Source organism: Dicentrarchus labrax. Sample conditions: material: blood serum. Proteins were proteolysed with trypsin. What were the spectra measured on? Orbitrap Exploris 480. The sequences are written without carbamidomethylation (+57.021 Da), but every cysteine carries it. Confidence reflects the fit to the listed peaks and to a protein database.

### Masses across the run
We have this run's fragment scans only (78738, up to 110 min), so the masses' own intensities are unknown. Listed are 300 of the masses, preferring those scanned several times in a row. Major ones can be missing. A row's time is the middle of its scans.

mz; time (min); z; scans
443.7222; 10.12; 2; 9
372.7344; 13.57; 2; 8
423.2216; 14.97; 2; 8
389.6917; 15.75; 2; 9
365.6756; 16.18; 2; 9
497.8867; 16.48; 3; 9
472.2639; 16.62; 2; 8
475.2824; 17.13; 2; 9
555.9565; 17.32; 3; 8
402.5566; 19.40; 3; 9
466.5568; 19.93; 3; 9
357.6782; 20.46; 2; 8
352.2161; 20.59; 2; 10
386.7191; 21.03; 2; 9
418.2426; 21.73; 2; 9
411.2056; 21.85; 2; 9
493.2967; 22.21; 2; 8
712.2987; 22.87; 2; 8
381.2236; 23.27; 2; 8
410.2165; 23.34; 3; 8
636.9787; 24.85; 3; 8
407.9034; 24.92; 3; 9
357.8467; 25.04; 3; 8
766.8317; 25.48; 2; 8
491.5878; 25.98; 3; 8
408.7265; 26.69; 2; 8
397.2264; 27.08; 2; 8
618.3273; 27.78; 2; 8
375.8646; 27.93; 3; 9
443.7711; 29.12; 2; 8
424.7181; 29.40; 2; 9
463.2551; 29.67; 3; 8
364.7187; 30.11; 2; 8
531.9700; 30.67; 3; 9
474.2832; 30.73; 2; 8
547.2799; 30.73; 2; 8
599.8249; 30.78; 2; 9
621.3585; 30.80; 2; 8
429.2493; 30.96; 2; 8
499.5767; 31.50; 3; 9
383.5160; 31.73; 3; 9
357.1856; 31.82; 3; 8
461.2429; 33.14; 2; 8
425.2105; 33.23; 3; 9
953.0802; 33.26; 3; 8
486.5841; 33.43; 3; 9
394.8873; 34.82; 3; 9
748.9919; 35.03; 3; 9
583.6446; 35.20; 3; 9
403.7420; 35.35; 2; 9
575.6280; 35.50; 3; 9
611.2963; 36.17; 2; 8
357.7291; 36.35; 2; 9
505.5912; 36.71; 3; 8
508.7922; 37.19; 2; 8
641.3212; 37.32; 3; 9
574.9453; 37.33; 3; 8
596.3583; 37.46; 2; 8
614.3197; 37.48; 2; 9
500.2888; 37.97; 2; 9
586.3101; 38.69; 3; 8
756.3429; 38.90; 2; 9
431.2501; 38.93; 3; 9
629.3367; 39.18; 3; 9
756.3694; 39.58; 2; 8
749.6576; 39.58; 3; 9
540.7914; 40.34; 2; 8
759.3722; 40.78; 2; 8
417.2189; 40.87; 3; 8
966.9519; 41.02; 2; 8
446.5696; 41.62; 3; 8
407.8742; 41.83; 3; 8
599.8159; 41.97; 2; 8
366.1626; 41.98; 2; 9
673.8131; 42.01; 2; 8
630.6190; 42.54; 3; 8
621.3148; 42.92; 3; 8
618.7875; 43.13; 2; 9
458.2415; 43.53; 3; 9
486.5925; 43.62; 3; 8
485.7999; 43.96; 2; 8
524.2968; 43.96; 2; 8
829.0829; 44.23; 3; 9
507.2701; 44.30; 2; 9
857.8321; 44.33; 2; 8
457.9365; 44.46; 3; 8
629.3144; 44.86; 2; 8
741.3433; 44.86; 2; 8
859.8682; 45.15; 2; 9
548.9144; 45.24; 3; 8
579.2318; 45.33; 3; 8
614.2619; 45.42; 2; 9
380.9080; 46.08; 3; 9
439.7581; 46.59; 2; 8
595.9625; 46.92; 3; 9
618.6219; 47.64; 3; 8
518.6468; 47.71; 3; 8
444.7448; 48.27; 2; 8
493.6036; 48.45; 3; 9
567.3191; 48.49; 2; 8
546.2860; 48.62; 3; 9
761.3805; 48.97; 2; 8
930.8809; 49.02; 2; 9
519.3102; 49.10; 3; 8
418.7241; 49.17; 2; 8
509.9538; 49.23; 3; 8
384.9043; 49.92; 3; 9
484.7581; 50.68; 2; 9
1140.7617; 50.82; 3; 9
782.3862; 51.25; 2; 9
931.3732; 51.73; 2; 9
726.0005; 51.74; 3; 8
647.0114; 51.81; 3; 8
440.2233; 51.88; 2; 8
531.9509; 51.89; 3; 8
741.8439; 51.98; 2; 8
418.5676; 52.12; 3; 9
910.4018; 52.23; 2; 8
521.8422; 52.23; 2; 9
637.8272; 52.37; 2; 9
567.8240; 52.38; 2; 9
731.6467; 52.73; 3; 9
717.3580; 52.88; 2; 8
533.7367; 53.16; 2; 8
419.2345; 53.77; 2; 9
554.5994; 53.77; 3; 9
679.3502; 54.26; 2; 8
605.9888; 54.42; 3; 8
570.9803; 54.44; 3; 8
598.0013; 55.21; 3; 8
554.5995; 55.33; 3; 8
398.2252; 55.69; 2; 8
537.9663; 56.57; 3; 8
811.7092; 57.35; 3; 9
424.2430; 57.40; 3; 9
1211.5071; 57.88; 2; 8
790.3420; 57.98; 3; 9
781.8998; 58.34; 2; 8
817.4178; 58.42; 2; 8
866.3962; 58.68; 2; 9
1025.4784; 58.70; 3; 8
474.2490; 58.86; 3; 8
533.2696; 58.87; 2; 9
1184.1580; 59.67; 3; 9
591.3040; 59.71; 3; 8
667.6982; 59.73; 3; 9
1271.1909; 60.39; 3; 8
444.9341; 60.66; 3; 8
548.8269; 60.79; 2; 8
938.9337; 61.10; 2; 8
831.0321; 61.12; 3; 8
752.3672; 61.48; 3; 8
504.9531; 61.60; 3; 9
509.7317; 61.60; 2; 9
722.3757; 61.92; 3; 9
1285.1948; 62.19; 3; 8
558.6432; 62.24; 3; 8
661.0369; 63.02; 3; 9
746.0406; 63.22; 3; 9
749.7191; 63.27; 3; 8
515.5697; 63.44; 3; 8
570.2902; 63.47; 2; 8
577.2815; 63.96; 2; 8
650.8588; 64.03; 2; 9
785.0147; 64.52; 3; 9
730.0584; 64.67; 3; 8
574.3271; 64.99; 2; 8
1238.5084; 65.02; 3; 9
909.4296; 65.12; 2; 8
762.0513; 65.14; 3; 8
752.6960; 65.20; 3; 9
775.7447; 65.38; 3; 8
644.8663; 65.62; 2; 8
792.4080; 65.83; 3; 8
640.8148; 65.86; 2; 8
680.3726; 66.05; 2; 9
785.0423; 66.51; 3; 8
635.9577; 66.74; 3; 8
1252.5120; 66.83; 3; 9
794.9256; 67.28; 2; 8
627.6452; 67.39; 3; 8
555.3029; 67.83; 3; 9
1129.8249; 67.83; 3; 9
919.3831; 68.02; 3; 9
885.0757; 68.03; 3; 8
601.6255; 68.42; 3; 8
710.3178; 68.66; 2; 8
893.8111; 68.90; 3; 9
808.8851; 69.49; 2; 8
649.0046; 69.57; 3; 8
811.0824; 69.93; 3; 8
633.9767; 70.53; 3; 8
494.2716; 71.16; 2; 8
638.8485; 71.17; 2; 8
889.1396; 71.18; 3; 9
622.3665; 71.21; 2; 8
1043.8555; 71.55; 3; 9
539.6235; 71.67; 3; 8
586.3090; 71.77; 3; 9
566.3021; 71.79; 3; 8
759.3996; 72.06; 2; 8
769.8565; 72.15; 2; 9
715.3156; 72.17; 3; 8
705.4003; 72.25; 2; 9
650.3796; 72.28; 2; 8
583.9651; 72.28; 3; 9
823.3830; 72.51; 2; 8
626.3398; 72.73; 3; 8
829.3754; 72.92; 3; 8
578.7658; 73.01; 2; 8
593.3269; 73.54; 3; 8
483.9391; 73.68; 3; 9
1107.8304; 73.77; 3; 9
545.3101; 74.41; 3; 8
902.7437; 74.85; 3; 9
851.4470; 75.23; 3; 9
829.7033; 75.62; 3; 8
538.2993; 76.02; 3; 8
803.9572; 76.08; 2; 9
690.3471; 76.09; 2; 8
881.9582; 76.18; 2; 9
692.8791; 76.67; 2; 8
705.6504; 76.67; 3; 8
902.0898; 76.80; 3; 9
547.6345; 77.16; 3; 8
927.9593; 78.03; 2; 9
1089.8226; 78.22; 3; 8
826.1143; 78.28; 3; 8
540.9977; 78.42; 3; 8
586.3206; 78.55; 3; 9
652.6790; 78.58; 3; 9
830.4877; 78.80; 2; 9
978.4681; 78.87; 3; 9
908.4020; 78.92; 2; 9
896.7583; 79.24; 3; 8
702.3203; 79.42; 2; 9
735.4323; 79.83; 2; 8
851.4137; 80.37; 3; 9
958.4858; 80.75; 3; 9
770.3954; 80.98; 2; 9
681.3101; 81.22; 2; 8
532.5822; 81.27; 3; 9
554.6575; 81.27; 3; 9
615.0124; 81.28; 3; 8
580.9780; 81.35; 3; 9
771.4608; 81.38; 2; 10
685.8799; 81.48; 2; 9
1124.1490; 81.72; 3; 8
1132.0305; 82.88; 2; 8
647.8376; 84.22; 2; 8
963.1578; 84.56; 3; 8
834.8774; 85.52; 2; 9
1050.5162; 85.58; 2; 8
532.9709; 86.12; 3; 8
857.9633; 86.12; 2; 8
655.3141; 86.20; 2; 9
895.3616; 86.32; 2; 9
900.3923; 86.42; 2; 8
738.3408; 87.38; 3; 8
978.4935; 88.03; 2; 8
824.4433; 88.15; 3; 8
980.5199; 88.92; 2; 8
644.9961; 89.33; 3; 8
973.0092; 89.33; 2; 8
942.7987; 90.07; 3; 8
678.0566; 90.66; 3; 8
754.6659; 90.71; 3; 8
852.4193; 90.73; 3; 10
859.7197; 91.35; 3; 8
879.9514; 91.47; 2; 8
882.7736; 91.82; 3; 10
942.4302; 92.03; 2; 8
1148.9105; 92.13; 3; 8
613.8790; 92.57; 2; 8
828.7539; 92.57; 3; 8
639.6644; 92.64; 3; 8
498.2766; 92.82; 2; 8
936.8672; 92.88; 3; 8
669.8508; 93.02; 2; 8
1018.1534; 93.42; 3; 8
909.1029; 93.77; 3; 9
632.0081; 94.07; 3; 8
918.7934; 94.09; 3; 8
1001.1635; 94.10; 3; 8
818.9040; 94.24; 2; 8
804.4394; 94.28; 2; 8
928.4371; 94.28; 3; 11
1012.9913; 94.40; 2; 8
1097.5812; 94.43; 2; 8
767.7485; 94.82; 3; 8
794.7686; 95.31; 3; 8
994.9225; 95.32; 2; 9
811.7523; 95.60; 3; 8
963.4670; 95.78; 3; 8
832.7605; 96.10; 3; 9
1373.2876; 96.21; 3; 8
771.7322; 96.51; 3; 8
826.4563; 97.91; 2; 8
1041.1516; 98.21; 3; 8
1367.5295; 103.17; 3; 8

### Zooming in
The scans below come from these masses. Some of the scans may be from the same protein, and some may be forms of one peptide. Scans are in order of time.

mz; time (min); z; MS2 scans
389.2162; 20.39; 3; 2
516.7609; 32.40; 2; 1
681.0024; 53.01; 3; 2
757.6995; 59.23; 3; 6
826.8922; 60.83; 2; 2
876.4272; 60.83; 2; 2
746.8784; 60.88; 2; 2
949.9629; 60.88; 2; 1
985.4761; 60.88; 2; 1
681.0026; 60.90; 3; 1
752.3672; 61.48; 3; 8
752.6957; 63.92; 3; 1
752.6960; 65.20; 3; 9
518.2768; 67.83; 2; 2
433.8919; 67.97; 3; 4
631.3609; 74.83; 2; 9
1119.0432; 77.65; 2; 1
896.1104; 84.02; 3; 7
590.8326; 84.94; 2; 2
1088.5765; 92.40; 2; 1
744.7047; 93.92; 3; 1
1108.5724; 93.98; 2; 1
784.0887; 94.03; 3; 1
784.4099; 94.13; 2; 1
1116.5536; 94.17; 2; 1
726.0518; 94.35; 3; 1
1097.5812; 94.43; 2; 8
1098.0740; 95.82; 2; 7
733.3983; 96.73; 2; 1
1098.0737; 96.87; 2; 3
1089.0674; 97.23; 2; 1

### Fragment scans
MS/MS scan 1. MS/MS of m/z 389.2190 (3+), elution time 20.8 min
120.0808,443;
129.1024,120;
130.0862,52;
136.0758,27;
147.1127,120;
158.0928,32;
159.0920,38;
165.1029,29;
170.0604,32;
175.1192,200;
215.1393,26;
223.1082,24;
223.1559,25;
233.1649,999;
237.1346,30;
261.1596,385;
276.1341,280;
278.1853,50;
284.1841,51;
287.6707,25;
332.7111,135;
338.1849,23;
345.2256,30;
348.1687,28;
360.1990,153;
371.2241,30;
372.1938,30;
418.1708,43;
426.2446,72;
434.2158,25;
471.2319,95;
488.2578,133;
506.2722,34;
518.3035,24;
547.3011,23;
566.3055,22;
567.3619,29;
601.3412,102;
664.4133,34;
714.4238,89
Interpretation: NTVHIIQGQR (firm)
Peak identities:
158.0928	y1-17
175.1192	y1
338.1849	TVH internal
360.1990	y3
426.2446	y7^2
434.2158	b4-18
471.2319	y4-17
488.2578	y4
547.3011	b5-18
601.3412	y5
714.4238	y6

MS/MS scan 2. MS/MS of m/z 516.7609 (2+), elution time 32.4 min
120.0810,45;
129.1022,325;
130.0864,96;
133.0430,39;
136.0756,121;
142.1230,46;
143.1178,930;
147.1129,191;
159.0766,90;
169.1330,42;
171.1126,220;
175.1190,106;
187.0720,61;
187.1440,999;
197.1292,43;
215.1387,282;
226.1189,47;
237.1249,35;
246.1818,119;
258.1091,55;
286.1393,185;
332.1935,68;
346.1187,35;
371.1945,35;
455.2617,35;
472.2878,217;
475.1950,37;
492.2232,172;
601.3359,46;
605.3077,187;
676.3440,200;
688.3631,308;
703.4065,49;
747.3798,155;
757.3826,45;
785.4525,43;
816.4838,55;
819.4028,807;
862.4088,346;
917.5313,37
Interpretation: GIDAALCNAK (firm)
Peak identities:
129.1022	y1-18
130.0864	y1-17
133.0430	immonium C(cam)
143.1178	a2
147.1129	y1
159.0766	DA-28 internal
171.1126	b2
187.0720	DA internal
258.1091	DAA internal
286.1393	b3
332.1935	y3
346.1187	CNA internal
371.1945	IDAA internal
475.1950	y4-17
492.2232	y4
605.3077	y5
676.3440	y6
747.3798	y7
862.4088	y8

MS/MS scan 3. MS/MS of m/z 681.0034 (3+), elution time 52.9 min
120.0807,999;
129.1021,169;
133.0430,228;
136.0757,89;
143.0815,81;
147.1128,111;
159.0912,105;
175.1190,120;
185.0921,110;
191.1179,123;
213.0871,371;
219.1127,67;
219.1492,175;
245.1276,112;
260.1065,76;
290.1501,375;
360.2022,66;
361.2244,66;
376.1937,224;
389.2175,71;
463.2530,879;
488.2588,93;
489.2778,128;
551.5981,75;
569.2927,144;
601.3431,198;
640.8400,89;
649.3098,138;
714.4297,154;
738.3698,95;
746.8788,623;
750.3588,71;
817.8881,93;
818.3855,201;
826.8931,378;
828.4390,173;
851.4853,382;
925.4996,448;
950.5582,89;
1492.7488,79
Against scan 1, this peptide measures about 875.35 Da heavier. The peaks in common include scan 1's y1, y3, y4, y5 and y6.
Interpretation: AAFVCPDDNTVHIIQGQR (firm)
Peak identities:
120.0807	immonium F
133.0430	immonium C(cam)
143.0815	b2
175.1190	y1
185.0921	PD-28 internal
191.1179	AF-28 internal
213.0871	PD internal
219.1127	AF internal
260.1065	VC internal
290.1501	b3
360.2022	y3
361.2244	a4
389.2175	b4
488.2588	y4
601.3431	y5
640.8400	y11^2
714.4297	y6
738.3698	y13-17^2
746.8788	y13^2
817.8881	y14-18^2
818.3855	y14-17^2
826.8931	y14^2
851.4853	y7
950.5582	y8
1492.7488	y13

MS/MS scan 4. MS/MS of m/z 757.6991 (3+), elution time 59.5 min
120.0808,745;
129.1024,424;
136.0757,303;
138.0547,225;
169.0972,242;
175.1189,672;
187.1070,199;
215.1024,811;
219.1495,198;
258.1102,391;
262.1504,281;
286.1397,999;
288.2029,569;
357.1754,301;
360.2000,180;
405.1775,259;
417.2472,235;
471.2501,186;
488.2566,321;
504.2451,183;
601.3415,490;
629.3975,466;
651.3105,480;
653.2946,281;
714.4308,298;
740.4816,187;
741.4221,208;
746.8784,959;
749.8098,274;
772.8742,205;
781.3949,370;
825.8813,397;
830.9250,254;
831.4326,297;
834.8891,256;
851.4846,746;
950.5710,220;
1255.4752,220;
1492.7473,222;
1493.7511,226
Interpretation: VDAAFVCP[+15.9949]DDNTVHIIQGQR (speculative)
Peak identities:
120.0808	immonium F
175.1189	y1
187.1070	a2
215.1024	b2
258.1102	DAA internal
286.1397	b3
357.1754	b4
360.2000	y3
405.1775	DAAF internal
488.2566	y4
504.2451	b5
601.3415	y5
714.4308	y6
825.8813	y14-18^2
834.8891	y14^2
851.4846	y7

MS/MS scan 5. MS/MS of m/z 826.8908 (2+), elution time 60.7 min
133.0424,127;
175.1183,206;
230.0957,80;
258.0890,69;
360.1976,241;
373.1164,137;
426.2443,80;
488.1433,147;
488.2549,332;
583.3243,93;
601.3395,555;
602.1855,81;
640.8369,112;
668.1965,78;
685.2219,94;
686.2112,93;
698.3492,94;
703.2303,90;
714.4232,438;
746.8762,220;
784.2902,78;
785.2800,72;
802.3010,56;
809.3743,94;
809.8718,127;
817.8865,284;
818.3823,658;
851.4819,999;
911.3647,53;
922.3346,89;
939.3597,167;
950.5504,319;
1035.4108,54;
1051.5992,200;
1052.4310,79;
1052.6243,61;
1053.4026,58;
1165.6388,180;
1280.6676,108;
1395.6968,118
Relative to scan 3, this peptide measures about 388.22 Da lighter. The peaks in common include scan 3's y3, y4, y5, y6, y7, y8, y11^2 and y13^2.
Interpretation: CPDDNTVHIIQGQR (firm)
Peak identities:
133.0424	a1
175.1183	y1
230.0957	a2
258.0890	b2
360.1976	y3
373.1164	b3
426.2443	y7^2
488.1433	b4
488.2549	y4
583.3243	y10^2
601.3395	y5
602.1855	b5
640.8369	y11^2
685.2219	b6-18
686.2112	b6-17
698.3492	y12^2
703.2303	b6
714.4232	y6
746.8762	y13^2
784.2902	b7-18
785.2800	b7-17
802.3010	b7
817.8865	p-18^2
818.3823	p-17^2
851.4819	y7
911.3647	a8
922.3346	b8-17
939.3597	b8
950.5504	y8
1035.4108	b9-17
1051.5992	y9
1165.6388	y10
1280.6676	y11
1395.6968	y12

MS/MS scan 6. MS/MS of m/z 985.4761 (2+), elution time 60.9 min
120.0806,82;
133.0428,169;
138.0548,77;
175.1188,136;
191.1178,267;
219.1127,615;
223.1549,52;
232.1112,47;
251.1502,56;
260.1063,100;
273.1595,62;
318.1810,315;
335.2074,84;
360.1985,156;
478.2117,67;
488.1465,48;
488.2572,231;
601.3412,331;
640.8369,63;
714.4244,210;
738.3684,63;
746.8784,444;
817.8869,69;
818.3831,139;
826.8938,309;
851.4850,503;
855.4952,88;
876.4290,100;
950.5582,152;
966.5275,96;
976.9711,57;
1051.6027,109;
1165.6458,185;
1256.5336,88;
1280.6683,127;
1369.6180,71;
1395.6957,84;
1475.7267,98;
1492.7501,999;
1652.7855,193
Against scan 3, the neutral mass is about 71.05 Da lighter. Shared peaks include scan 3's y5, y6, y7, y8, y11^2, y13, y13^2 and y14^2.
Interpretation: AFVCPDDNTVHIIQGQR (firm)
Peak identities:
120.0806	immonium F
133.0428	immonium C(cam)
175.1188	y1
191.1178	a2
219.1127	b2
223.1549	HI-28 internal
232.1112	VC-28 internal
251.1502	HI internal
260.1063	VC internal
318.1810	b3
360.1985	y3
478.2117	b4
488.1465	CPDD internal
488.2572	y4
601.3412	y5
640.8369	y11^2
714.4244	y6
738.3684	y13-17^2
746.8784	y13^2
817.8869	y14-18^2
818.3831	y14-17^2
826.8938	y14^2
851.4850	y7
876.4290	y15^2
950.5582	y8
976.9711	p-17^2
1051.6027	y9
1165.6458	y10
1256.5336	b11
1280.6683	y11
1369.6180	b12
1395.6957	y12
1475.7267	y13-17
1492.7501	y13
1652.7855	y14

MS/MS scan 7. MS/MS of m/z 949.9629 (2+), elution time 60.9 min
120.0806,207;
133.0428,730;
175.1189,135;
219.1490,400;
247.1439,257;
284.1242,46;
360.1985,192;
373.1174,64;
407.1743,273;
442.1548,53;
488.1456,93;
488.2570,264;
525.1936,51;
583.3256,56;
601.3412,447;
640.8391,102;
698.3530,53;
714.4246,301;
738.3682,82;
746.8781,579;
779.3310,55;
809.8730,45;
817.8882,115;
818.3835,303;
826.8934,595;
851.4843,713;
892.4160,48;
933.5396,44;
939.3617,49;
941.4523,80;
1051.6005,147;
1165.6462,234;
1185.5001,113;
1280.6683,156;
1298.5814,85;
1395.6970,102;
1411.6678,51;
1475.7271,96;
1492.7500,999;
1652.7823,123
Compared with scan 6, this peptide measures about 71.03 Da lighter. Shared peaks include that scan's y10, y11, y11^2, y12, y13, y13^2, y14 and y14^2. Moved by the same mass: scan 6's b4 to 407.1743 (b3 here), b11 to 1185.5001 (b10 here), b12 to 1298.5814 (b11 here).
Interpretation: FVCPDDNTVHIIQGQR (firm)
Peak identities:
120.0806	immonium F
133.0428	immonium C(cam)
175.1189	y1
219.1490	a2
247.1439	b2
360.1985	y3
373.1174	CPD internal
407.1743	b3
442.1548	PDDN internal
488.1456	CPDD internal
488.2570	y4
583.3256	y10^2
601.3412	y5
640.8391	y11^2
698.3530	y12^2
714.4246	y6
738.3682	y13-17^2
746.8781	y13^2
817.8882	y14-18^2
818.3835	y14-17^2
826.8934	y14^2
851.4843	y7
941.4523	p-17^2
1051.6005	y9
1165.6462	y10
1185.5001	b10
1280.6683	y11
1298.5814	b11
1395.6970	y12
1411.6678	b12
1475.7271	y13-17
1492.7500	y13
1652.7823	y14

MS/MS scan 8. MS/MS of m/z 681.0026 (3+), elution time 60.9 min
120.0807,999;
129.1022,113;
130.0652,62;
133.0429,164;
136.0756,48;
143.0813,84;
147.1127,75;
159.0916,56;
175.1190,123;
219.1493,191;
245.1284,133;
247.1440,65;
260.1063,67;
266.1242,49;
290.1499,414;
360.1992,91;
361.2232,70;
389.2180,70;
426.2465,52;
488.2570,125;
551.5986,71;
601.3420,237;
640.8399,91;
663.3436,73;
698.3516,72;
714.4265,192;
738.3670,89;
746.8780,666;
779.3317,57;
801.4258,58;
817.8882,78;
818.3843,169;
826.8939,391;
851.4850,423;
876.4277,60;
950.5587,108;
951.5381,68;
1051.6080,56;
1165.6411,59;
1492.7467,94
Same precursor as scan 3, but 8 min later. Recurring here: scan 3's y5, y6, y7, y8, y11^2, y13, y13^2 and y14^2.
Interpretation: AAFVCPDDNTVHIIQGQR (firm)
Peak identities:
120.0807	immonium F
133.0429	immonium C(cam)
143.0813	b2
175.1190	y1
219.1493	FV-28 internal
247.1440	FV internal
260.1063	VC internal
290.1499	b3
360.1992	y3
361.2232	a4
389.2180	b4
426.2465	y7^2
488.2570	y4
601.3420	y5
640.8399	y11^2
698.3516	y12^2
714.4265	y6
738.3670	y13-17^2
746.8780	y13^2
817.8882	y14-18^2
818.3843	y14-17^2
826.8939	y14^2
851.4850	y7
876.4277	y15^2
950.5587	y8
1051.6080	y9
1165.6411	y10
1492.7467	y13

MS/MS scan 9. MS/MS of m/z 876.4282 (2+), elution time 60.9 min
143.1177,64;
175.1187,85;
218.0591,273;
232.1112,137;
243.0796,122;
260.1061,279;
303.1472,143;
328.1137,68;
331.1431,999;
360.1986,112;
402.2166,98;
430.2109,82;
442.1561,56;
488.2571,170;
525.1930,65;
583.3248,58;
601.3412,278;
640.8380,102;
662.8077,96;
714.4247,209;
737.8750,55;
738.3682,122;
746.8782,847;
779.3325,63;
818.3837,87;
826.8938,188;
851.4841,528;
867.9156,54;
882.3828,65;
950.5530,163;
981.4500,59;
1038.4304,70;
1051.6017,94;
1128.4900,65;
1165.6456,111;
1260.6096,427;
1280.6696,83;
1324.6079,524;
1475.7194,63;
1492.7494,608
Against scan 5, this peptide measures about 99.07 Da heavier. Recurring here: that scan's y7, y8, y9, y10, y10^2, y11, y11^2 and y13^2. Moved by the same mass: scan 5's b8 to 1038.4304 (b9 here).
Interpretation: VCPDDNTVHIIQGQR (firm)
Peak identities:
175.1187	y1
232.1112	a2
260.1061	b2
328.1137	PDD internal
360.1986	y3
442.1561	PDDN internal
488.2571	y4
583.3248	y10^2
601.3412	y5
640.8380	y11^2
714.4247	y6
737.8750	y13-18^2
738.3682	y13-17^2
746.8782	y13^2
818.3837	y14-17^2
826.8938	y14^2
851.4841	y7
867.9156	p-17^2
950.5530	y8
1038.4304	b9
1051.6017	y9
1165.6456	y10
1280.6696	y11
1475.7194	y13-17
1492.7494	y13

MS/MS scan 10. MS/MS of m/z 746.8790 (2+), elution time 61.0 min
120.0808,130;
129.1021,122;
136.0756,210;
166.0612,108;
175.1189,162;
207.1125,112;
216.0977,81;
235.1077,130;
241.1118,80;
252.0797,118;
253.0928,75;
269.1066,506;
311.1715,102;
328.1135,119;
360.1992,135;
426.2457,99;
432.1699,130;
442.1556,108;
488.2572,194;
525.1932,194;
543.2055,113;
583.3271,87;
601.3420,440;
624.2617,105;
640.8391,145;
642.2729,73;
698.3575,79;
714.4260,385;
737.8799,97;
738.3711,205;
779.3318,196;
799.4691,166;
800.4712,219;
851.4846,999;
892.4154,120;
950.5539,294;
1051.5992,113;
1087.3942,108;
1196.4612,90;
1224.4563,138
Against scan 5, this peptide measures about 160.02 Da lighter. Recurring here: that scan's y6, y7, y7^2, y8, y9, y10^2, y11^2 and y12^2. Moved by the same mass: scan 5's b4 to 328.1135 (b3 here), b5 to 442.1556 (b4 here), b6 to 543.2055 (b5 here), b7 to 642.2729 (b6 here), b8 to 779.3318 (b7 here).
Interpretation: PDDNTVHIIQGQR (firm)
Peak identities:
175.1189	y1
216.0977	NT internal
328.1135	b3
360.1992	y3
426.2457	y7^2
442.1556	b4
488.2572	y4
525.1932	b5-18
543.2055	b5
583.3271	y10^2
601.3420	y5
624.2617	b6-18
640.8391	y11^2
642.2729	b6
698.3575	y12^2
714.4260	y6
737.8799	p-18^2
738.3711	p-17^2
779.3318	b7
851.4846	y7
892.4154	b8
950.5539	y8
1051.5992	y9

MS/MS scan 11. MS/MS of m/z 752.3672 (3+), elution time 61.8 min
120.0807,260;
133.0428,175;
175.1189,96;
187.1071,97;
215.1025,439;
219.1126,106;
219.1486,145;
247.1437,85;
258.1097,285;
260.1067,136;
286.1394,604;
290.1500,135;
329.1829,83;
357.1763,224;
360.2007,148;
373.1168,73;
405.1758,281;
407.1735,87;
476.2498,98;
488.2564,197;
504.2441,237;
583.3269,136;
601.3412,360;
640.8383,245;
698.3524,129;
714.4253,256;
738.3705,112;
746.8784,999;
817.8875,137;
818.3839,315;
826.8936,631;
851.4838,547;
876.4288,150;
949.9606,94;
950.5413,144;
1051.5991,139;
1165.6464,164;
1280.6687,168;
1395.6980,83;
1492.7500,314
Compared with scan 3, the neutral mass is about 214.09 Da heavier. Recurring here: scan 3's y4, y5, y6, y7, y11^2, y13, y13^2 and y14^2. Moved by the same mass: that scan's b2 to 357.1763 (b4 here), b3 to 504.2441 (b5 here).
Interpretation: VDAAFVCPDDNTVHIIQGQR (firm)
Peak identities:
120.0807	immonium F
133.0428	immonium C(cam)
175.1189	y1
187.1071	a2
215.1025	b2
219.1126	AF internal
219.1486	FV-28 internal
247.1437	FV internal
258.1097	DAA internal
260.1067	VC internal
286.1394	b3
290.1500	AAF internal
329.1829	a4
357.1763	b4
360.2007	y3
373.1168	CPD internal
405.1758	DAAF internal
407.1735	FVC internal
476.2498	a5
488.2564	y4
504.2441	b5
583.3269	y10^2
601.3412	y5
640.8383	y11^2
698.3524	y12^2
714.4253	y6
738.3705	y13-17^2
746.8784	y13^2
817.8875	y14-18^2
818.3839	y14-17^2
826.8936	y14^2
851.4838	y7
876.4288	y15^2
949.9606	y16^2
1051.5991	y9
1165.6464	y10
1280.6687	y11
1395.6980	y12
1492.7500	y13

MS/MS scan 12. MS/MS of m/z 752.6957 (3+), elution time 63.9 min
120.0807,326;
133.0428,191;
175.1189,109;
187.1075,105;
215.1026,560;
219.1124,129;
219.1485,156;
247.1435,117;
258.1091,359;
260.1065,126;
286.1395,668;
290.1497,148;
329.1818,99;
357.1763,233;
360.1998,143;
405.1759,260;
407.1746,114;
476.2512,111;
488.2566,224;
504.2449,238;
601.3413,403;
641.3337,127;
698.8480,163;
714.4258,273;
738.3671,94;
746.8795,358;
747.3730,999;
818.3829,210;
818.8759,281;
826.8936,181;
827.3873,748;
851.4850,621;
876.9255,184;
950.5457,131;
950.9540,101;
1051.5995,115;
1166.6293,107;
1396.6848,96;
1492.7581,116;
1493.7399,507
Relative to scan 11, this peptide measures about 0.99 Da heavier. Shared peaks include scan 11's b5, y1, y3, y4, y5, y6, y7 and y9. Shifted by that mass, divided by the ion's charge: that scan's y10 to 1166.6293, y11^2 to 641.3337, y12 to 1396.6848, y12^2 to 698.8480, y13 to 1493.7399.
Interpretation: VDAAFVCPDDN[+0.9840]TVHIIQGQR (firm)
Peak identities:
120.0807	immonium F
133.0428	immonium C(cam)
175.1189	y1
187.1075	a2
215.1026	b2
219.1124	AF internal
219.1485	FV-28 internal
247.1435	FV internal
258.1091	DAA internal
260.1065	VC internal
286.1395	b3
290.1497	AAF internal
329.1818	a4
357.1763	b4
360.1998	y3
405.1759	DAAF internal
407.1746	FVC internal
476.2512	a5
488.2566	y4
504.2449	b5
601.3413	y5
641.3337	y11^2
698.8480	y12^2
714.4258	y6
738.3671	y13-18^2
747.3730	y13^2
818.3829	y14-18^2
818.8759	y14-17^2
827.3873	y14^2
851.4850	y7
876.9255	y15^2
950.5457	y8
1051.5995	y9
1166.6293	y10
1396.6848	y12
1493.7399	y13

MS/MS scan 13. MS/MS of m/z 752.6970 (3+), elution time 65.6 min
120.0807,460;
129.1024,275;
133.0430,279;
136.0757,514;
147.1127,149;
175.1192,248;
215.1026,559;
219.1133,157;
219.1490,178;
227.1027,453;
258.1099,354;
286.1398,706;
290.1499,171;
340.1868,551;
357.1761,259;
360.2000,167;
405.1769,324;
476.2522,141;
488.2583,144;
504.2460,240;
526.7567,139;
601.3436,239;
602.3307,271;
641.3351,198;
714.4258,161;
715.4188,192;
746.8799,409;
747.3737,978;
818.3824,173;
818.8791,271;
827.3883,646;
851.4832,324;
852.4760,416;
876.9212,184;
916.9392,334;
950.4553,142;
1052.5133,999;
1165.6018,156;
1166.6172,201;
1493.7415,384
Same precursor as scan 12, but 2 min later. The peaks in common include that scan's y5, y6, y7, y11^2, y13, y13^2, y14^2 and y15^2.
Interpretation: VDAAFVCPDDN[+0.9840]TVHIIQGQR (good)
Peak identities:
120.0807	immonium F
133.0430	immonium C(cam)
175.1192	y1
215.1026	b2
219.1133	AF internal
258.1099	DAA internal
286.1398	b3
290.1499	AAF internal
357.1761	b4
360.2000	y3
405.1769	DAAF internal
476.2522	a5
488.2583	y4
504.2460	b5
601.3436	y5
641.3351	y11^2
714.4258	y6
747.3737	y13^2
818.3824	y14-18^2
818.8791	y14-17^2
827.3883	y14^2
851.4832	y7
876.9212	y15^2
950.4553	y16^2
1493.7415	y13

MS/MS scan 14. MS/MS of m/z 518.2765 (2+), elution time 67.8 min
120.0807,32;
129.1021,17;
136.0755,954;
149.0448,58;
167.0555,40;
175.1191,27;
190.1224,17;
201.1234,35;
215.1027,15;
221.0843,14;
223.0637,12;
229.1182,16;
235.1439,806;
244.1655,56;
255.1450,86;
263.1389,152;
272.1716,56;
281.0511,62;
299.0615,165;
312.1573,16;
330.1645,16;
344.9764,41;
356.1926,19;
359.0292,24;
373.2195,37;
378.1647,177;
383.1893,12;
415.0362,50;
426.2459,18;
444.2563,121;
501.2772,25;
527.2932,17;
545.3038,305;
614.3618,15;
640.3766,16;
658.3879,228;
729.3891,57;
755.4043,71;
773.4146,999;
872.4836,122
Interpretation: YVDLTATPR (firm)
Peak identities:
136.0755	immonium Y
175.1191	y1
201.1234	DL-28 internal
215.1027	VD internal
229.1182	DL internal
235.1439	a2
255.1450	y2-17
263.1389	b2
272.1716	y2
312.1573	DLT-18 internal
330.1645	DLT internal
356.1926	y3-17
373.2195	y3
378.1647	b3
426.2459	y4-18
444.2563	y4
527.2932	y5-18
545.3038	y5
640.3766	y6-18
658.3879	y6
755.4043	y7-18
773.4146	y7
872.4836	y8

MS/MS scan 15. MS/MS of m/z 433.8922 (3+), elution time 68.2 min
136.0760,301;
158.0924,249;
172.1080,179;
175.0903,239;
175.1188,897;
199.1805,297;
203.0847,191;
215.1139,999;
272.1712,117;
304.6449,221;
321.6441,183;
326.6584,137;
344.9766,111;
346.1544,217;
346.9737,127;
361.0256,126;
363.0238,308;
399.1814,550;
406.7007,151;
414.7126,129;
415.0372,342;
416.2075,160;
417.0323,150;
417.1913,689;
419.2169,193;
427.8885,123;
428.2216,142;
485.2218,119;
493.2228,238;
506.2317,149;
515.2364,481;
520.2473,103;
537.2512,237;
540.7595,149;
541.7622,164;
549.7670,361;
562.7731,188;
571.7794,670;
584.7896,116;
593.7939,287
Interpretation: unknown

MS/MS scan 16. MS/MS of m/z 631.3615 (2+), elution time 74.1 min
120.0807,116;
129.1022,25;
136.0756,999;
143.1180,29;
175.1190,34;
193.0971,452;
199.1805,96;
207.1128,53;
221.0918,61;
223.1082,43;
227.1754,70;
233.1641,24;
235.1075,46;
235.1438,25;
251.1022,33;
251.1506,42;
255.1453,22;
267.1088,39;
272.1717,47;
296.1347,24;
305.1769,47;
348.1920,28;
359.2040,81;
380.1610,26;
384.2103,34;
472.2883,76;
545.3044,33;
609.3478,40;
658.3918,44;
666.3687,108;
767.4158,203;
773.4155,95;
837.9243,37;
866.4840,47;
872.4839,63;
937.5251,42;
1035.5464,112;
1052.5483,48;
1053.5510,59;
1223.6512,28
Relative to scan 14, the neutral mass is about 226.17 Da heavier. Shared peaks include that scan's y1, y2, y5, y6, y7 and y8.
Interpretation: ILYVDLTATPR (firm)
Peak identities:
136.0756	immonium Y
175.1190	y1
199.1805	a2
227.1754	b2
255.1453	y2-17
272.1717	y2
545.3044	y5
658.3918	y6
773.4155	y7
872.4839	y8
1035.5464	y9

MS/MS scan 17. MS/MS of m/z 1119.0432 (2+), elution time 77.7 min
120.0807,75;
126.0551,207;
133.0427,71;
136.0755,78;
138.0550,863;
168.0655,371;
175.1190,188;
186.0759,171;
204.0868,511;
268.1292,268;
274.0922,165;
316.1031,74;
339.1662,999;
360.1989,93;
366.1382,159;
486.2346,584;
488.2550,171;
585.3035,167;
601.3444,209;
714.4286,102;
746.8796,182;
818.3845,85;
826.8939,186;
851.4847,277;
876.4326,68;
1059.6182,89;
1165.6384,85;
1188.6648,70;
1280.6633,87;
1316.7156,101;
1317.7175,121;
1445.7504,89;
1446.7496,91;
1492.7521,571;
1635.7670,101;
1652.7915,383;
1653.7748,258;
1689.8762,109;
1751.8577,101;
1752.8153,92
Compared with scan 11, the neutral mass is about 18.01 Da lighter. The peaks in common include that scan's y6, y7, y10, y11, y13, y13^2, y14^2 and y15^2. Moved by the same mass: that scan's b3 to 268.1292, b4 to 339.1662, b5 to 486.2346.
Interpretation: VD[-18.0106]AAFVCPDDNTVHIIQGQR (good)
Peak identities:
120.0807	immonium F
133.0427	immonium C(cam)
175.1190	y1
268.1292	b3
339.1662	b4
360.1989	y3
486.2346	b5
488.2550	y4
585.3035	b6
601.3444	y5
714.4286	y6
746.8796	y13^2
818.3845	y14-17^2
826.8939	y14^2
851.4847	y7
876.4326	y15^2
1165.6384	y10
1280.6633	y11
1492.7521	y13
1635.7670	y14-17
1652.7915	y14
1751.8577	y15

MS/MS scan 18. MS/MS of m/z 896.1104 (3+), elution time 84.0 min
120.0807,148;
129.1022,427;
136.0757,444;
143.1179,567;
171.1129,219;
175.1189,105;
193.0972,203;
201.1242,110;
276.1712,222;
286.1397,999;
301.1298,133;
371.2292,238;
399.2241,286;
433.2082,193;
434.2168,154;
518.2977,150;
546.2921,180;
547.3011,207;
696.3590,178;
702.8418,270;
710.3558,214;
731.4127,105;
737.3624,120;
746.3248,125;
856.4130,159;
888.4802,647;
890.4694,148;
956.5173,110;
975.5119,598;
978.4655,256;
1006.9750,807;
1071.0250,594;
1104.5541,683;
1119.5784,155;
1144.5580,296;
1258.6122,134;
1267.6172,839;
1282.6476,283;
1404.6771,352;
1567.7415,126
Interpretation: GIDLFKGPQYYHYESPMILAMGR (firm)
Peak identities:
120.0807	immonium F
136.0757	immonium Y
143.1179	a2
171.1129	b2
175.1189	y1
276.1712	FK internal
286.1397	b3
301.1298	YH internal
371.2292	a4
399.2241	b4
434.2168	y4
518.2977	a5
546.2921	b5
547.3011	y5
702.8418	y12^2
710.3558	b12^2
731.4127	b7
856.4130	b14^2
888.4802	y8
956.5173	b9
975.5119	y9
978.4655	y16^2
1006.9750	y17^2
1071.0250	y18^2
1104.5541	y10
1119.5784	b10
1144.5580	y19^2
1258.6122	y21^2
1267.6172	y11
1282.6476	b11
1404.6771	y12
1567.7415	y13

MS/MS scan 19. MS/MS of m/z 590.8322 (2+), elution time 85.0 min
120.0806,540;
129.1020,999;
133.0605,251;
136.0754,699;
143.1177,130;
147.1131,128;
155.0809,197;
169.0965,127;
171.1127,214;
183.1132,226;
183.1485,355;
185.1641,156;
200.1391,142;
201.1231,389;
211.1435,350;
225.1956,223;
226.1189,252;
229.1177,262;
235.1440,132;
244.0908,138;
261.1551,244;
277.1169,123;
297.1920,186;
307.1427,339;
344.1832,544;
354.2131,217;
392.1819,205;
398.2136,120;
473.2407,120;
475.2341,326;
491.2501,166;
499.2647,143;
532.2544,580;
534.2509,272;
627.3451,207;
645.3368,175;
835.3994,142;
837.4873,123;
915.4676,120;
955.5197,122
Interpretation: AVTQNLPLPLD (tentative)
Peak identities:
143.1177	a2
171.1127	b2
229.1177	y2-18
344.1832	y3
627.3451	b6
837.4873	b8

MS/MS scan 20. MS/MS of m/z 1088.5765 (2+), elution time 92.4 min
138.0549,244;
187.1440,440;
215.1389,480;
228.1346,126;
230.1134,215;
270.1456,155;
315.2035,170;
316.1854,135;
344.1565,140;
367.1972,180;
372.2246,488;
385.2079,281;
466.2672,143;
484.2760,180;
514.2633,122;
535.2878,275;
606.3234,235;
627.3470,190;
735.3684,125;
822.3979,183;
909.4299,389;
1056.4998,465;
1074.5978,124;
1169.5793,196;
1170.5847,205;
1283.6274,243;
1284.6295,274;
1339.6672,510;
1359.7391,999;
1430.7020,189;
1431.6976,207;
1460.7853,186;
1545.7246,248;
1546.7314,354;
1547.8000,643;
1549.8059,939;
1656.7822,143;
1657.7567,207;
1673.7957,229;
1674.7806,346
Interpretation: no confident match

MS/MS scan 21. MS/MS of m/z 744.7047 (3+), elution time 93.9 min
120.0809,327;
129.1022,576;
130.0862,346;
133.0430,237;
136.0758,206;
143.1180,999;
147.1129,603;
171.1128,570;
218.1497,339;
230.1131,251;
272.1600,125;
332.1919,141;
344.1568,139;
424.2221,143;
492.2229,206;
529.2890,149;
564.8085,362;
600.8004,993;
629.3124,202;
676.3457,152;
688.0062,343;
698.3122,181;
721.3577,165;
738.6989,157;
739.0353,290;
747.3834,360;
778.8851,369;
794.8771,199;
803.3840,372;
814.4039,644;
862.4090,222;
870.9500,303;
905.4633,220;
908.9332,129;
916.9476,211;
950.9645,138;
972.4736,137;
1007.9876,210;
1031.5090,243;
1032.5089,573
Compared with scan 2, the neutral mass is about 1199.59 Da heavier. Shared peaks include that scan's y1, y3, y4, y6, y7 and y8.
Interpretation: AVTQNLPLPLDGIDAALCNAK and a calcium ion in place of two protons (+37.947 Da), position not fixed by the fragments (good)
Peak identities:
129.1022	y1-18
130.0862	y1-17
133.0430	immonium C(cam)
143.1180	a2
147.1129	y1
171.1128	b2
218.1497	y2
230.1131	TQ internal
272.1600	b3
332.1919	y3
344.1568	TQN internal
492.2229	y4
676.3457	y6
688.0062	y19^3
698.3122	y13^2
738.6989	p-18^3
739.0353	p-17^3
747.3834	y7
794.8771	y15-17^2
803.3840	y15^2
862.4090	y8
916.9476	y17^2
1031.5090	y19^2
1032.5089	y10

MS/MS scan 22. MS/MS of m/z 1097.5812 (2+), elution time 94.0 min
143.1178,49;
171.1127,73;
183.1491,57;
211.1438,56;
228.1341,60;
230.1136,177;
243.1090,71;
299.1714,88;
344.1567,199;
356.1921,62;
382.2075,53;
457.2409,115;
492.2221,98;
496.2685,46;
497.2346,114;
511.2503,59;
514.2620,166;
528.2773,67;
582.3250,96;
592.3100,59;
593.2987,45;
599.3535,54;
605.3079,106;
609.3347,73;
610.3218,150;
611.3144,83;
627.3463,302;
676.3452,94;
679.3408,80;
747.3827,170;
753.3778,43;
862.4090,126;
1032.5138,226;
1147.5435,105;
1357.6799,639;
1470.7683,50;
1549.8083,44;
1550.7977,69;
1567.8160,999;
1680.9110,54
Compared with scan 21, this peptide measures about 37.94 Da lighter. Recurring here: scan 21's b2, y4, y6, y7, y8 and y10. Shifted by that mass, divided by the ion's charge: scan 21's y13^2 to 679.3408.
Interpretation: AVTQNLPLPLDGIDAALCNAK (firm)
Peak identities:
143.1178	a2
171.1127	b2
183.1491	LP-28 internal
211.1438	LP internal
228.1341	NL internal
230.1136	TQ internal
243.1090	QN internal
344.1567	TQN internal
356.1921	QNL internal
382.2075	b4-18
457.2409	TQNL internal
492.2221	y4
497.2346	b5-17
514.2620	b5
599.3535	a6
605.3079	y5
609.3347	b6-18
610.3218	b6-17
627.3463	b6
676.3452	y6
679.3408	y13^2
747.3827	y7
862.4090	y8
1032.5138	y10
1147.5435	y11
1357.6799	y13
1470.7683	y14
1549.8083	y15-18
1550.7977	y15-17
1567.8160	y15
1680.9110	y16

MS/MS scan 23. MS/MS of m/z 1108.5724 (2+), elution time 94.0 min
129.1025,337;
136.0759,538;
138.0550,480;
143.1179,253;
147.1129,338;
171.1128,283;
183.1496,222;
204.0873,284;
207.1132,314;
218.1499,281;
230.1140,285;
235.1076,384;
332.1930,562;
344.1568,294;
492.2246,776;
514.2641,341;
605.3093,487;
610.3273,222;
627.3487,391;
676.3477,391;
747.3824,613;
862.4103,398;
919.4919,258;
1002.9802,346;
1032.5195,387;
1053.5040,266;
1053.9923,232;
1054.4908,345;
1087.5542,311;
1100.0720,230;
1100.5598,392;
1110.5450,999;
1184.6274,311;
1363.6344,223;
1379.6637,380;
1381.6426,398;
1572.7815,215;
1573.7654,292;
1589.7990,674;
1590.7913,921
Relative to scan 22, the neutral mass is about 21.98 Da heavier. Shared peaks include scan 22's b5, b6, y4, y5, y6, y7, y8 and y10. Moved by the same mass: scan 22's y13 to 1379.6637, y15 to 1589.7990.
Interpretation: AVTQNLPLPLDGIDAALCNAK + a sodium ion in place of a proton (+21.982 Da) (site open) (good)
Peak identities:
129.1025	y1-18
143.1179	a2
147.1129	y1
171.1128	b2
218.1499	y2
230.1140	TQ internal
332.1930	y3
344.1568	TQN internal
492.2246	y4
514.2641	b5
605.3093	y5
627.3487	b6
676.3477	y6
747.3824	y7
862.4103	y8
1032.5195	y10
1184.6274	b11
1379.6637	y13
1572.7815	y15-17
1589.7990	y15
1590.7913	y15+i

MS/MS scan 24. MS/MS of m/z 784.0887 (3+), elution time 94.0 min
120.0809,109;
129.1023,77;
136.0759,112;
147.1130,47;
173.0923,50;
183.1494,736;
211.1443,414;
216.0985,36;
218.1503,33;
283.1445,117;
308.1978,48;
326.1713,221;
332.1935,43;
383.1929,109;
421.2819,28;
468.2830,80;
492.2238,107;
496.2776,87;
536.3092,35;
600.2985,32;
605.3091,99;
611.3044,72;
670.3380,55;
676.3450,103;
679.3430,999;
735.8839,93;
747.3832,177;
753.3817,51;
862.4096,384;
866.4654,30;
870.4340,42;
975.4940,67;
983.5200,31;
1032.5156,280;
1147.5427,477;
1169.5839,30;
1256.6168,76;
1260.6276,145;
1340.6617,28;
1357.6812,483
Compared with scan 22, the neutral mass is about 156.10 Da heavier. Shared peaks include that scan's y5, y6, y7, y8, y10, y11, y13 and y13^2.
Interpretation: RAVTQNLPLPLDGIDAALCNAK (firm)
Peak identities:
129.1023	y1-18
147.1130	y1
183.1494	LP-28 internal
211.1443	LP internal
218.1503	y2
308.1978	PLP internal
326.1713	PLD internal
332.1935	y3
383.1929	PLDG internal
421.2819	LPLP internal
492.2238	y4
496.2776	PLDGI internal
536.3092	PLPLD internal
605.3091	y5
611.3044	PLDGID internal
670.3380	y13-18^2
676.3450	y6
679.3430	y13^2
735.8839	y14^2
747.3832	y7
862.4096	y8
975.4940	y9
1032.5156	y10
1147.5427	y11
1260.6276	y12
1340.6617	y13-17
1357.6812	y13

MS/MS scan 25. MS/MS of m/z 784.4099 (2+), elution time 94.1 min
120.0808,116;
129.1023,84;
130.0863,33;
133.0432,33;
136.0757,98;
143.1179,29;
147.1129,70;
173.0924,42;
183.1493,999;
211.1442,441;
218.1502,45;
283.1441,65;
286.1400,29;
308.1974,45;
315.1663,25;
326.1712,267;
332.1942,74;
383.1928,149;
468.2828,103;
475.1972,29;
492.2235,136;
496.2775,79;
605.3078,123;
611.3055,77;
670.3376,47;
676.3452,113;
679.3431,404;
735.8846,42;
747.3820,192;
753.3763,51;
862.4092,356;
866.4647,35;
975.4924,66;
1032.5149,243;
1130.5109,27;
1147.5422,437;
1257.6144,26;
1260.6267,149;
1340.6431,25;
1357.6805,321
Relative to scan 2, the neutral mass is about 535.30 Da heavier. Recurring here: scan 2's y1, y3, y4, y5, y6, y7 and y8.
Interpretation: PLPLDGIDAALCNAK (firm)
Peak identities:
129.1023	y1-18
130.0863	y1-17
133.0432	immonium C(cam)
147.1129	y1
183.1493	a2
211.1442	b2
218.1502	y2
286.1400	LDG internal
308.1974	b3
315.1663	y3-17
326.1712	PLD internal
332.1942	y3
383.1928	PLDG internal
475.1972	y4-17
492.2235	y4
496.2775	PLDGI internal
605.3078	y5
611.3055	PLDGID internal
670.3376	y13-18^2
676.3452	y6
679.3431	y13^2
735.8846	y14^2
747.3820	y7
862.4092	y8
975.4924	y9
1032.5149	y10
1130.5109	y11-17
1147.5422	y11
1260.6267	y12
1340.6431	y13-17
1357.6805	y13

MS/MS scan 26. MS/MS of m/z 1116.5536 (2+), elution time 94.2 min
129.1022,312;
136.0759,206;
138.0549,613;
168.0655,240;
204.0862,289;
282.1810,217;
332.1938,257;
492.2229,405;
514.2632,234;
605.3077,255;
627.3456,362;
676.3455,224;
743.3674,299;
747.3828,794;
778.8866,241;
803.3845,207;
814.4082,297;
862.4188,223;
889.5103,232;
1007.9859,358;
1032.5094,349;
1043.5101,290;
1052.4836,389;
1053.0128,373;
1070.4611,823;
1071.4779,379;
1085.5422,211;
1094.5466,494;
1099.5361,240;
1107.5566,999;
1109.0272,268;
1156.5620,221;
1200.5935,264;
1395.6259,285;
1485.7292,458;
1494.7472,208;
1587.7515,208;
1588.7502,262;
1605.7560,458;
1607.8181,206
The same neutral mass as scan 21, at another charge and at about the same time. Recurring here: scan 21's y3, y4, y6, y7, y10 and y15^2.
Interpretation: AVTQNLPLPLDGIDAALCNAK, carrying a calcium ion in place of two protons (+37.947 Da) at an undetermined site (good)
Peak identities:
129.1022	y1-18
332.1938	y3
492.2229	y4
514.2632	b5
605.3077	y5
627.3456	b6
676.3455	y6
747.3828	y7
803.3845	y15^2
1032.5094	y10
1107.5566	p-18^2
1200.5935	b11
1395.6259	y13
1485.7292	b14
1587.7515	y15-18
1588.7502	y15-18+i
1605.7560	y15

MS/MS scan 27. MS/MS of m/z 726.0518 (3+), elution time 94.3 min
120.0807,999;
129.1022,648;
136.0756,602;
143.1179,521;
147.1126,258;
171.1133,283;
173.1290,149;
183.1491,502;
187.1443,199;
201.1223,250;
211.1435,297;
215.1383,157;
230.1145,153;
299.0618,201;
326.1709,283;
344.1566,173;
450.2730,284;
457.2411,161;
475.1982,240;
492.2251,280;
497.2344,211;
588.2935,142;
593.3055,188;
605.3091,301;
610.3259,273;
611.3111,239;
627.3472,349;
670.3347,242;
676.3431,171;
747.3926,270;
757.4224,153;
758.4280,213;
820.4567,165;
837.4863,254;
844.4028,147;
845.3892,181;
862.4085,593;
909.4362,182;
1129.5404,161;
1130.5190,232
Compared with scan 22, the neutral mass is about 18.01 Da lighter. The peaks in common include scan 22's b2, b6, y4, y5, y6, y7 and y8. Moved by the same mass, divided by the ion's charge: that scan's y11 to 1129.5404, y13^2 to 670.3347.
Interpretation: AVTQNLPLPLD[-18.0106]GIDAALCNAK (fair); alternatively AVTQNLPLPLDGID[-18.0106]AALCNAK (speculative)
Peak identities (top candidate):
129.1022	y1-18
143.1179	a2
147.1126	y1
171.1133	b2
183.1491	LP-28 internal
201.1223	y2-17
211.1435	LP internal
230.1145	TQ internal
344.1566	TQN internal
457.2411	TQNL internal
475.1982	y4-17
492.2251	y4
497.2344	b5-17
605.3091	y5
610.3259	b6-17
627.3472	b6
670.3347	y13^2
676.3431	y6
747.3926	y7
820.4567	b8-17
837.4863	b8
844.4028	y8-18
845.3892	y8-17
862.4085	y8
1129.5404	y11

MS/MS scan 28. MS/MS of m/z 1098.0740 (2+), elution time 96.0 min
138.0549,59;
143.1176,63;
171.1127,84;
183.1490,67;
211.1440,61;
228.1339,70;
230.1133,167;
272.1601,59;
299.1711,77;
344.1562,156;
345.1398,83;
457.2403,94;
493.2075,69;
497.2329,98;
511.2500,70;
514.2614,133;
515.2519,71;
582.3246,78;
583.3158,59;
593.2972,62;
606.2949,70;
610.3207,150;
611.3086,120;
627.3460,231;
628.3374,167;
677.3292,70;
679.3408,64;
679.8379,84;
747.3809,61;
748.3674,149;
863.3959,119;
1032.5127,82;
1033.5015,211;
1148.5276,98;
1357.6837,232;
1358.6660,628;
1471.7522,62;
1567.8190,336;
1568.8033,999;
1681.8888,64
Against scan 22, the neutral mass is about 0.99 Da heavier. Shared peaks include that scan's b2, b5 and b6. Shifted by that mass: scan 22's y4 to 493.2075, y5 to 606.2949, y6 to 677.3292, y7 to 748.3674, y8 to 863.3959.
Interpretation: AVTQNLPLPLDGIDAALCN[+0.9840]AK (good)
Peak identities:
143.1176	a2
171.1127	b2
183.1490	LP-28 internal
211.1440	LP internal
228.1339	NL internal
230.1133	TQ internal
272.1601	b3
344.1562	TQN internal
457.2403	TQNL internal
493.2075	y4
497.2329	b5-17
514.2614	b5
606.2949	y5
610.3207	b6-17
611.3086	PLDGID internal
627.3460	b6
677.3292	y6
679.8379	y13^2
748.3674	y7
863.3959	y8
1033.5015	y10
1148.5276	y11
1358.6660	y13
1471.7522	y14
1568.8033	y15
1681.8888	y16

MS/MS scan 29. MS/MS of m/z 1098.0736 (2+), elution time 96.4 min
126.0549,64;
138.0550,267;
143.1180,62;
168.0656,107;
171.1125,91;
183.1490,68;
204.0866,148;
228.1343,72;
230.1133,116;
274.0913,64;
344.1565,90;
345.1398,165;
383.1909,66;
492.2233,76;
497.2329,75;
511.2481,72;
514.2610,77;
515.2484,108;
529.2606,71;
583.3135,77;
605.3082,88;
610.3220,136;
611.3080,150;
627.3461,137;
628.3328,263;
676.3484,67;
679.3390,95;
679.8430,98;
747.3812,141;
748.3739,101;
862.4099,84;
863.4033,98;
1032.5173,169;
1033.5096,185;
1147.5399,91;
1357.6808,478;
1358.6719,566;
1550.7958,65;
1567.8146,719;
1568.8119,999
Compared with scan 22, the neutral mass is about 0.98 Da heavier. Shared peaks include scan 22's y6, y7, y8, y10, y11, y13, y13^2 and y15. Moved by the same mass: that scan's b5 to 515.2484, b6 to 628.3328.
Interpretation: AVTQ[+0.9840]NLPLPLDGIDAALCNAK (fair); alternatively AVTQN[+0.9840]LPLPLDGIDAALCNAK (speculative)
Peak identities (top candidate):
143.1180	a2
171.1125	b2
228.1343	NL internal
345.1398	TQ[+0.9840]N internal
383.1909	b4-18
492.2233	y4
497.2329	b5-18
515.2484	b5
605.3082	y5
610.3220	b6-18
611.3080	b6-17
628.3328	b6
676.3484	y6
679.3390	y13^2
679.8430	y13^2+i
747.3812	y7
862.4099	y8
1032.5173	y10
1147.5399	y11
1357.6808	y13
1550.7958	y15-17
1567.8146	y15
1568.8119	y15+i

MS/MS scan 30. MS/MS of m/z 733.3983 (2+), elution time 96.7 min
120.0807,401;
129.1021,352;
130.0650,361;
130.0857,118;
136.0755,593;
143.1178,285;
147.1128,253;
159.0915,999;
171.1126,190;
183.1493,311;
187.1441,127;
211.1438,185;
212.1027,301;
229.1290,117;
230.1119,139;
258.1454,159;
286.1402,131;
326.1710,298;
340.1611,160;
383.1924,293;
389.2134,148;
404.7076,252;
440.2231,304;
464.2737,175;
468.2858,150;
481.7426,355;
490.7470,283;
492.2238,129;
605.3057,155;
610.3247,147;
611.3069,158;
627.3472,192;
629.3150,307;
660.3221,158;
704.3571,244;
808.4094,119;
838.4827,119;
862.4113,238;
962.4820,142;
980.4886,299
Compared with scan 22, the neutral mass is about 728.37 Da lighter. Shared peaks include that scan's b2 and b6. Shifted by that mass: that scan's y13 to 629.3150 (y6 here).
Interpretation: AVTQNLPLPLDGID (tentative)
Peak identities:
143.1178	a2
171.1126	b2
286.1402	y3-18
383.1924	b4-17
610.3247	b6-17
611.3069	y6-18
627.3472	b6
629.3150	y6

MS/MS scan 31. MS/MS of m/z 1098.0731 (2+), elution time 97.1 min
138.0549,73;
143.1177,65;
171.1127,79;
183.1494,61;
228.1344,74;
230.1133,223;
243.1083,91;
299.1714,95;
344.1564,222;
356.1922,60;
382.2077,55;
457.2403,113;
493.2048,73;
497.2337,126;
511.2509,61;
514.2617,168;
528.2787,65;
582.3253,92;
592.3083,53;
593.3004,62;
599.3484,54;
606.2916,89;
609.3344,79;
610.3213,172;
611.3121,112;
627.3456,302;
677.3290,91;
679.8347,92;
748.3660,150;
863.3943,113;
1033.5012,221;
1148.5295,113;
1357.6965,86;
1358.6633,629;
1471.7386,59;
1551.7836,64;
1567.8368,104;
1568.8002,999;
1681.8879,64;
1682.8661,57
Same precursor as scan 28. Recurring here: scan 28's y8, y10, y11, y13, y13^2, y14, y15 and y16.
Interpretation: AVTQNLPLPLDGIDAALCN[+0.9840]AK (good)
Peak identities:
143.1177	a2
171.1127	b2
228.1344	NL internal
230.1133	TQ internal
243.1083	QN internal
344.1564	TQN internal
356.1922	QNL internal
382.2077	b4-18
457.2403	TQNL internal
493.2048	y4
497.2337	b5-17
514.2617	b5
599.3484	a6
606.2916	y5
609.3344	b6-18
610.3213	b6-17
627.3456	b6
677.3290	y6
679.8347	y13^2
748.3660	y7
863.3943	y8
1033.5012	y10
1148.5295	y11
1358.6633	y13
1471.7386	y14
1551.7836	y15-17
1568.8002	y15
1681.8879	y16

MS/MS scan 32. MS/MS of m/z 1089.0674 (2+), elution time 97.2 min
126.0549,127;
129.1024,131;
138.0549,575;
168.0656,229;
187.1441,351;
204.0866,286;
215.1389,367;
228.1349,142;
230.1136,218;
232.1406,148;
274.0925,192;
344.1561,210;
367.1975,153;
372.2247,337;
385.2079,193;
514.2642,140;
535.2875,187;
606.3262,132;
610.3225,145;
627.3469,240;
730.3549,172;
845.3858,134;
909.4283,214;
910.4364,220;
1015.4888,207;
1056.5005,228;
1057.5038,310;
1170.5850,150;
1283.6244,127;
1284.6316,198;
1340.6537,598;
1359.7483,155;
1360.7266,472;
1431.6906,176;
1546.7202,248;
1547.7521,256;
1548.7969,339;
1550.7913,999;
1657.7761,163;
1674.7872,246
Interpretation: AVTQNLPLPLDGIDAALCN[-17.0265]AK (speculative)
Peak identities:
129.1024	y1-18
344.1561	TQN internal
514.2642	b5
610.3225	b6-17
627.3469	b6
730.3549	y7
845.3858	y8
1015.4888	y10
1340.6537	y13
1550.7913	y15

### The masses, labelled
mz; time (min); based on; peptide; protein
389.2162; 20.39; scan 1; NTVHIIQGQR; hpxb
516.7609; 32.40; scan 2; GIDAALCNAK; hpxb
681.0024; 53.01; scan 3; AAFVCPDDNTVHIIQGQR; hpxb
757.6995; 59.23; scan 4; VDAAFVCP[+15.9949]DDNTVHIIQGQR (only a guess); hpxb, if the peptide is right
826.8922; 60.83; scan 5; CPDDNTVHIIQGQR; hpxb
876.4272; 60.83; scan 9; VCPDDNTVHIIQGQR; hpxb
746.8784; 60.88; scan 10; PDDNTVHIIQGQR; hpxb
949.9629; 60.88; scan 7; FVCPDDNTVHIIQGQR; hpxb
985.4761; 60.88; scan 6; AFVCPDDNTVHIIQGQR; hpxb
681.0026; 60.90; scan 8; AAFVCPDDNTVHIIQGQR; hpxb
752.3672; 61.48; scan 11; VDAAFVCPDDNTVHIIQGQR; hpxb
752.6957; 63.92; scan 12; VDAAFVCPDDN[+0.9840]TVHIIQGQR; hpxb
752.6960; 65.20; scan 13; VDAAFVCPDDN[+0.9840]TVHIIQGQR; hpxb
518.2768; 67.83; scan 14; YVDLTATPR; hpxb
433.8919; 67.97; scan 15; unknown; -
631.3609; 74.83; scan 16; ILYVDLTATPR; hpxb
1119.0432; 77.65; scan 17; VD[-18.0106]AAFVCPDDNTVHIIQGQR; hpxb
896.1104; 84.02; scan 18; GIDLFKGPQYYHYESPMILAMGR; hpxb
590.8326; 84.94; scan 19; AVTQNLPLPLD (only a guess); hpxb, if the peptide is right
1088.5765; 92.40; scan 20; unknown; -
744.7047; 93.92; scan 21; AVTQNLPLPLDGIDAALCNAK with a calcium ion in place of two protons (+37.947 Da); the site is not settled; hpxb
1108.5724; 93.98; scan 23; AVTQNLPLPLDGIDAALCNAK and a sodium ion in place of a proton (+21.982 Da), position not fixed by the fragments; hpxb
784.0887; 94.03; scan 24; RAVTQNLPLPLDGIDAALCNAK; hpxb
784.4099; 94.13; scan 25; PLPLDGIDAALCNAK; hpxb
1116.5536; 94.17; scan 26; AVTQNLPLPLDGIDAALCNAK + a calcium ion in place of two protons (+37.947 Da) (site open); hpxb
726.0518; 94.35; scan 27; AVTQNLPLPLD[-18.0106]GIDAALCNAK (site uncertain); hpxb
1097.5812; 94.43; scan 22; AVTQNLPLPLDGIDAALCNAK; hpxb
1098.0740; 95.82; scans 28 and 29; AVTQNLPLPLDGIDAALCN[+0.9840]AK; hpxb
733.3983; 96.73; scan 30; AVTQNLPLPLDGID (uncertain); hpxb, if the peptide is right
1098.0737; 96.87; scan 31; AVTQNLPLPLDGIDAALCN[+0.9840]AK; hpxb
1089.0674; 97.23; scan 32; AVTQNLPLPLDGIDAALCN[-17.0265]AK (only a guess); hpxb, if the peptide is right

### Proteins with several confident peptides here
- Scans 1, 2, 3, 5, 6, 7, 8, 9, 10, 11, 12, 13, 14, 16, 17, 18, 21, 22, 23, 24, 25, 26, 27, 28, 29 and 31: 15 peptides of Hemopexin (hpxb, A0A8C4HWD1). These scans cover residues 358-432 of its 449 residues. Scans 4, 19, 30 and 32 may belong here too.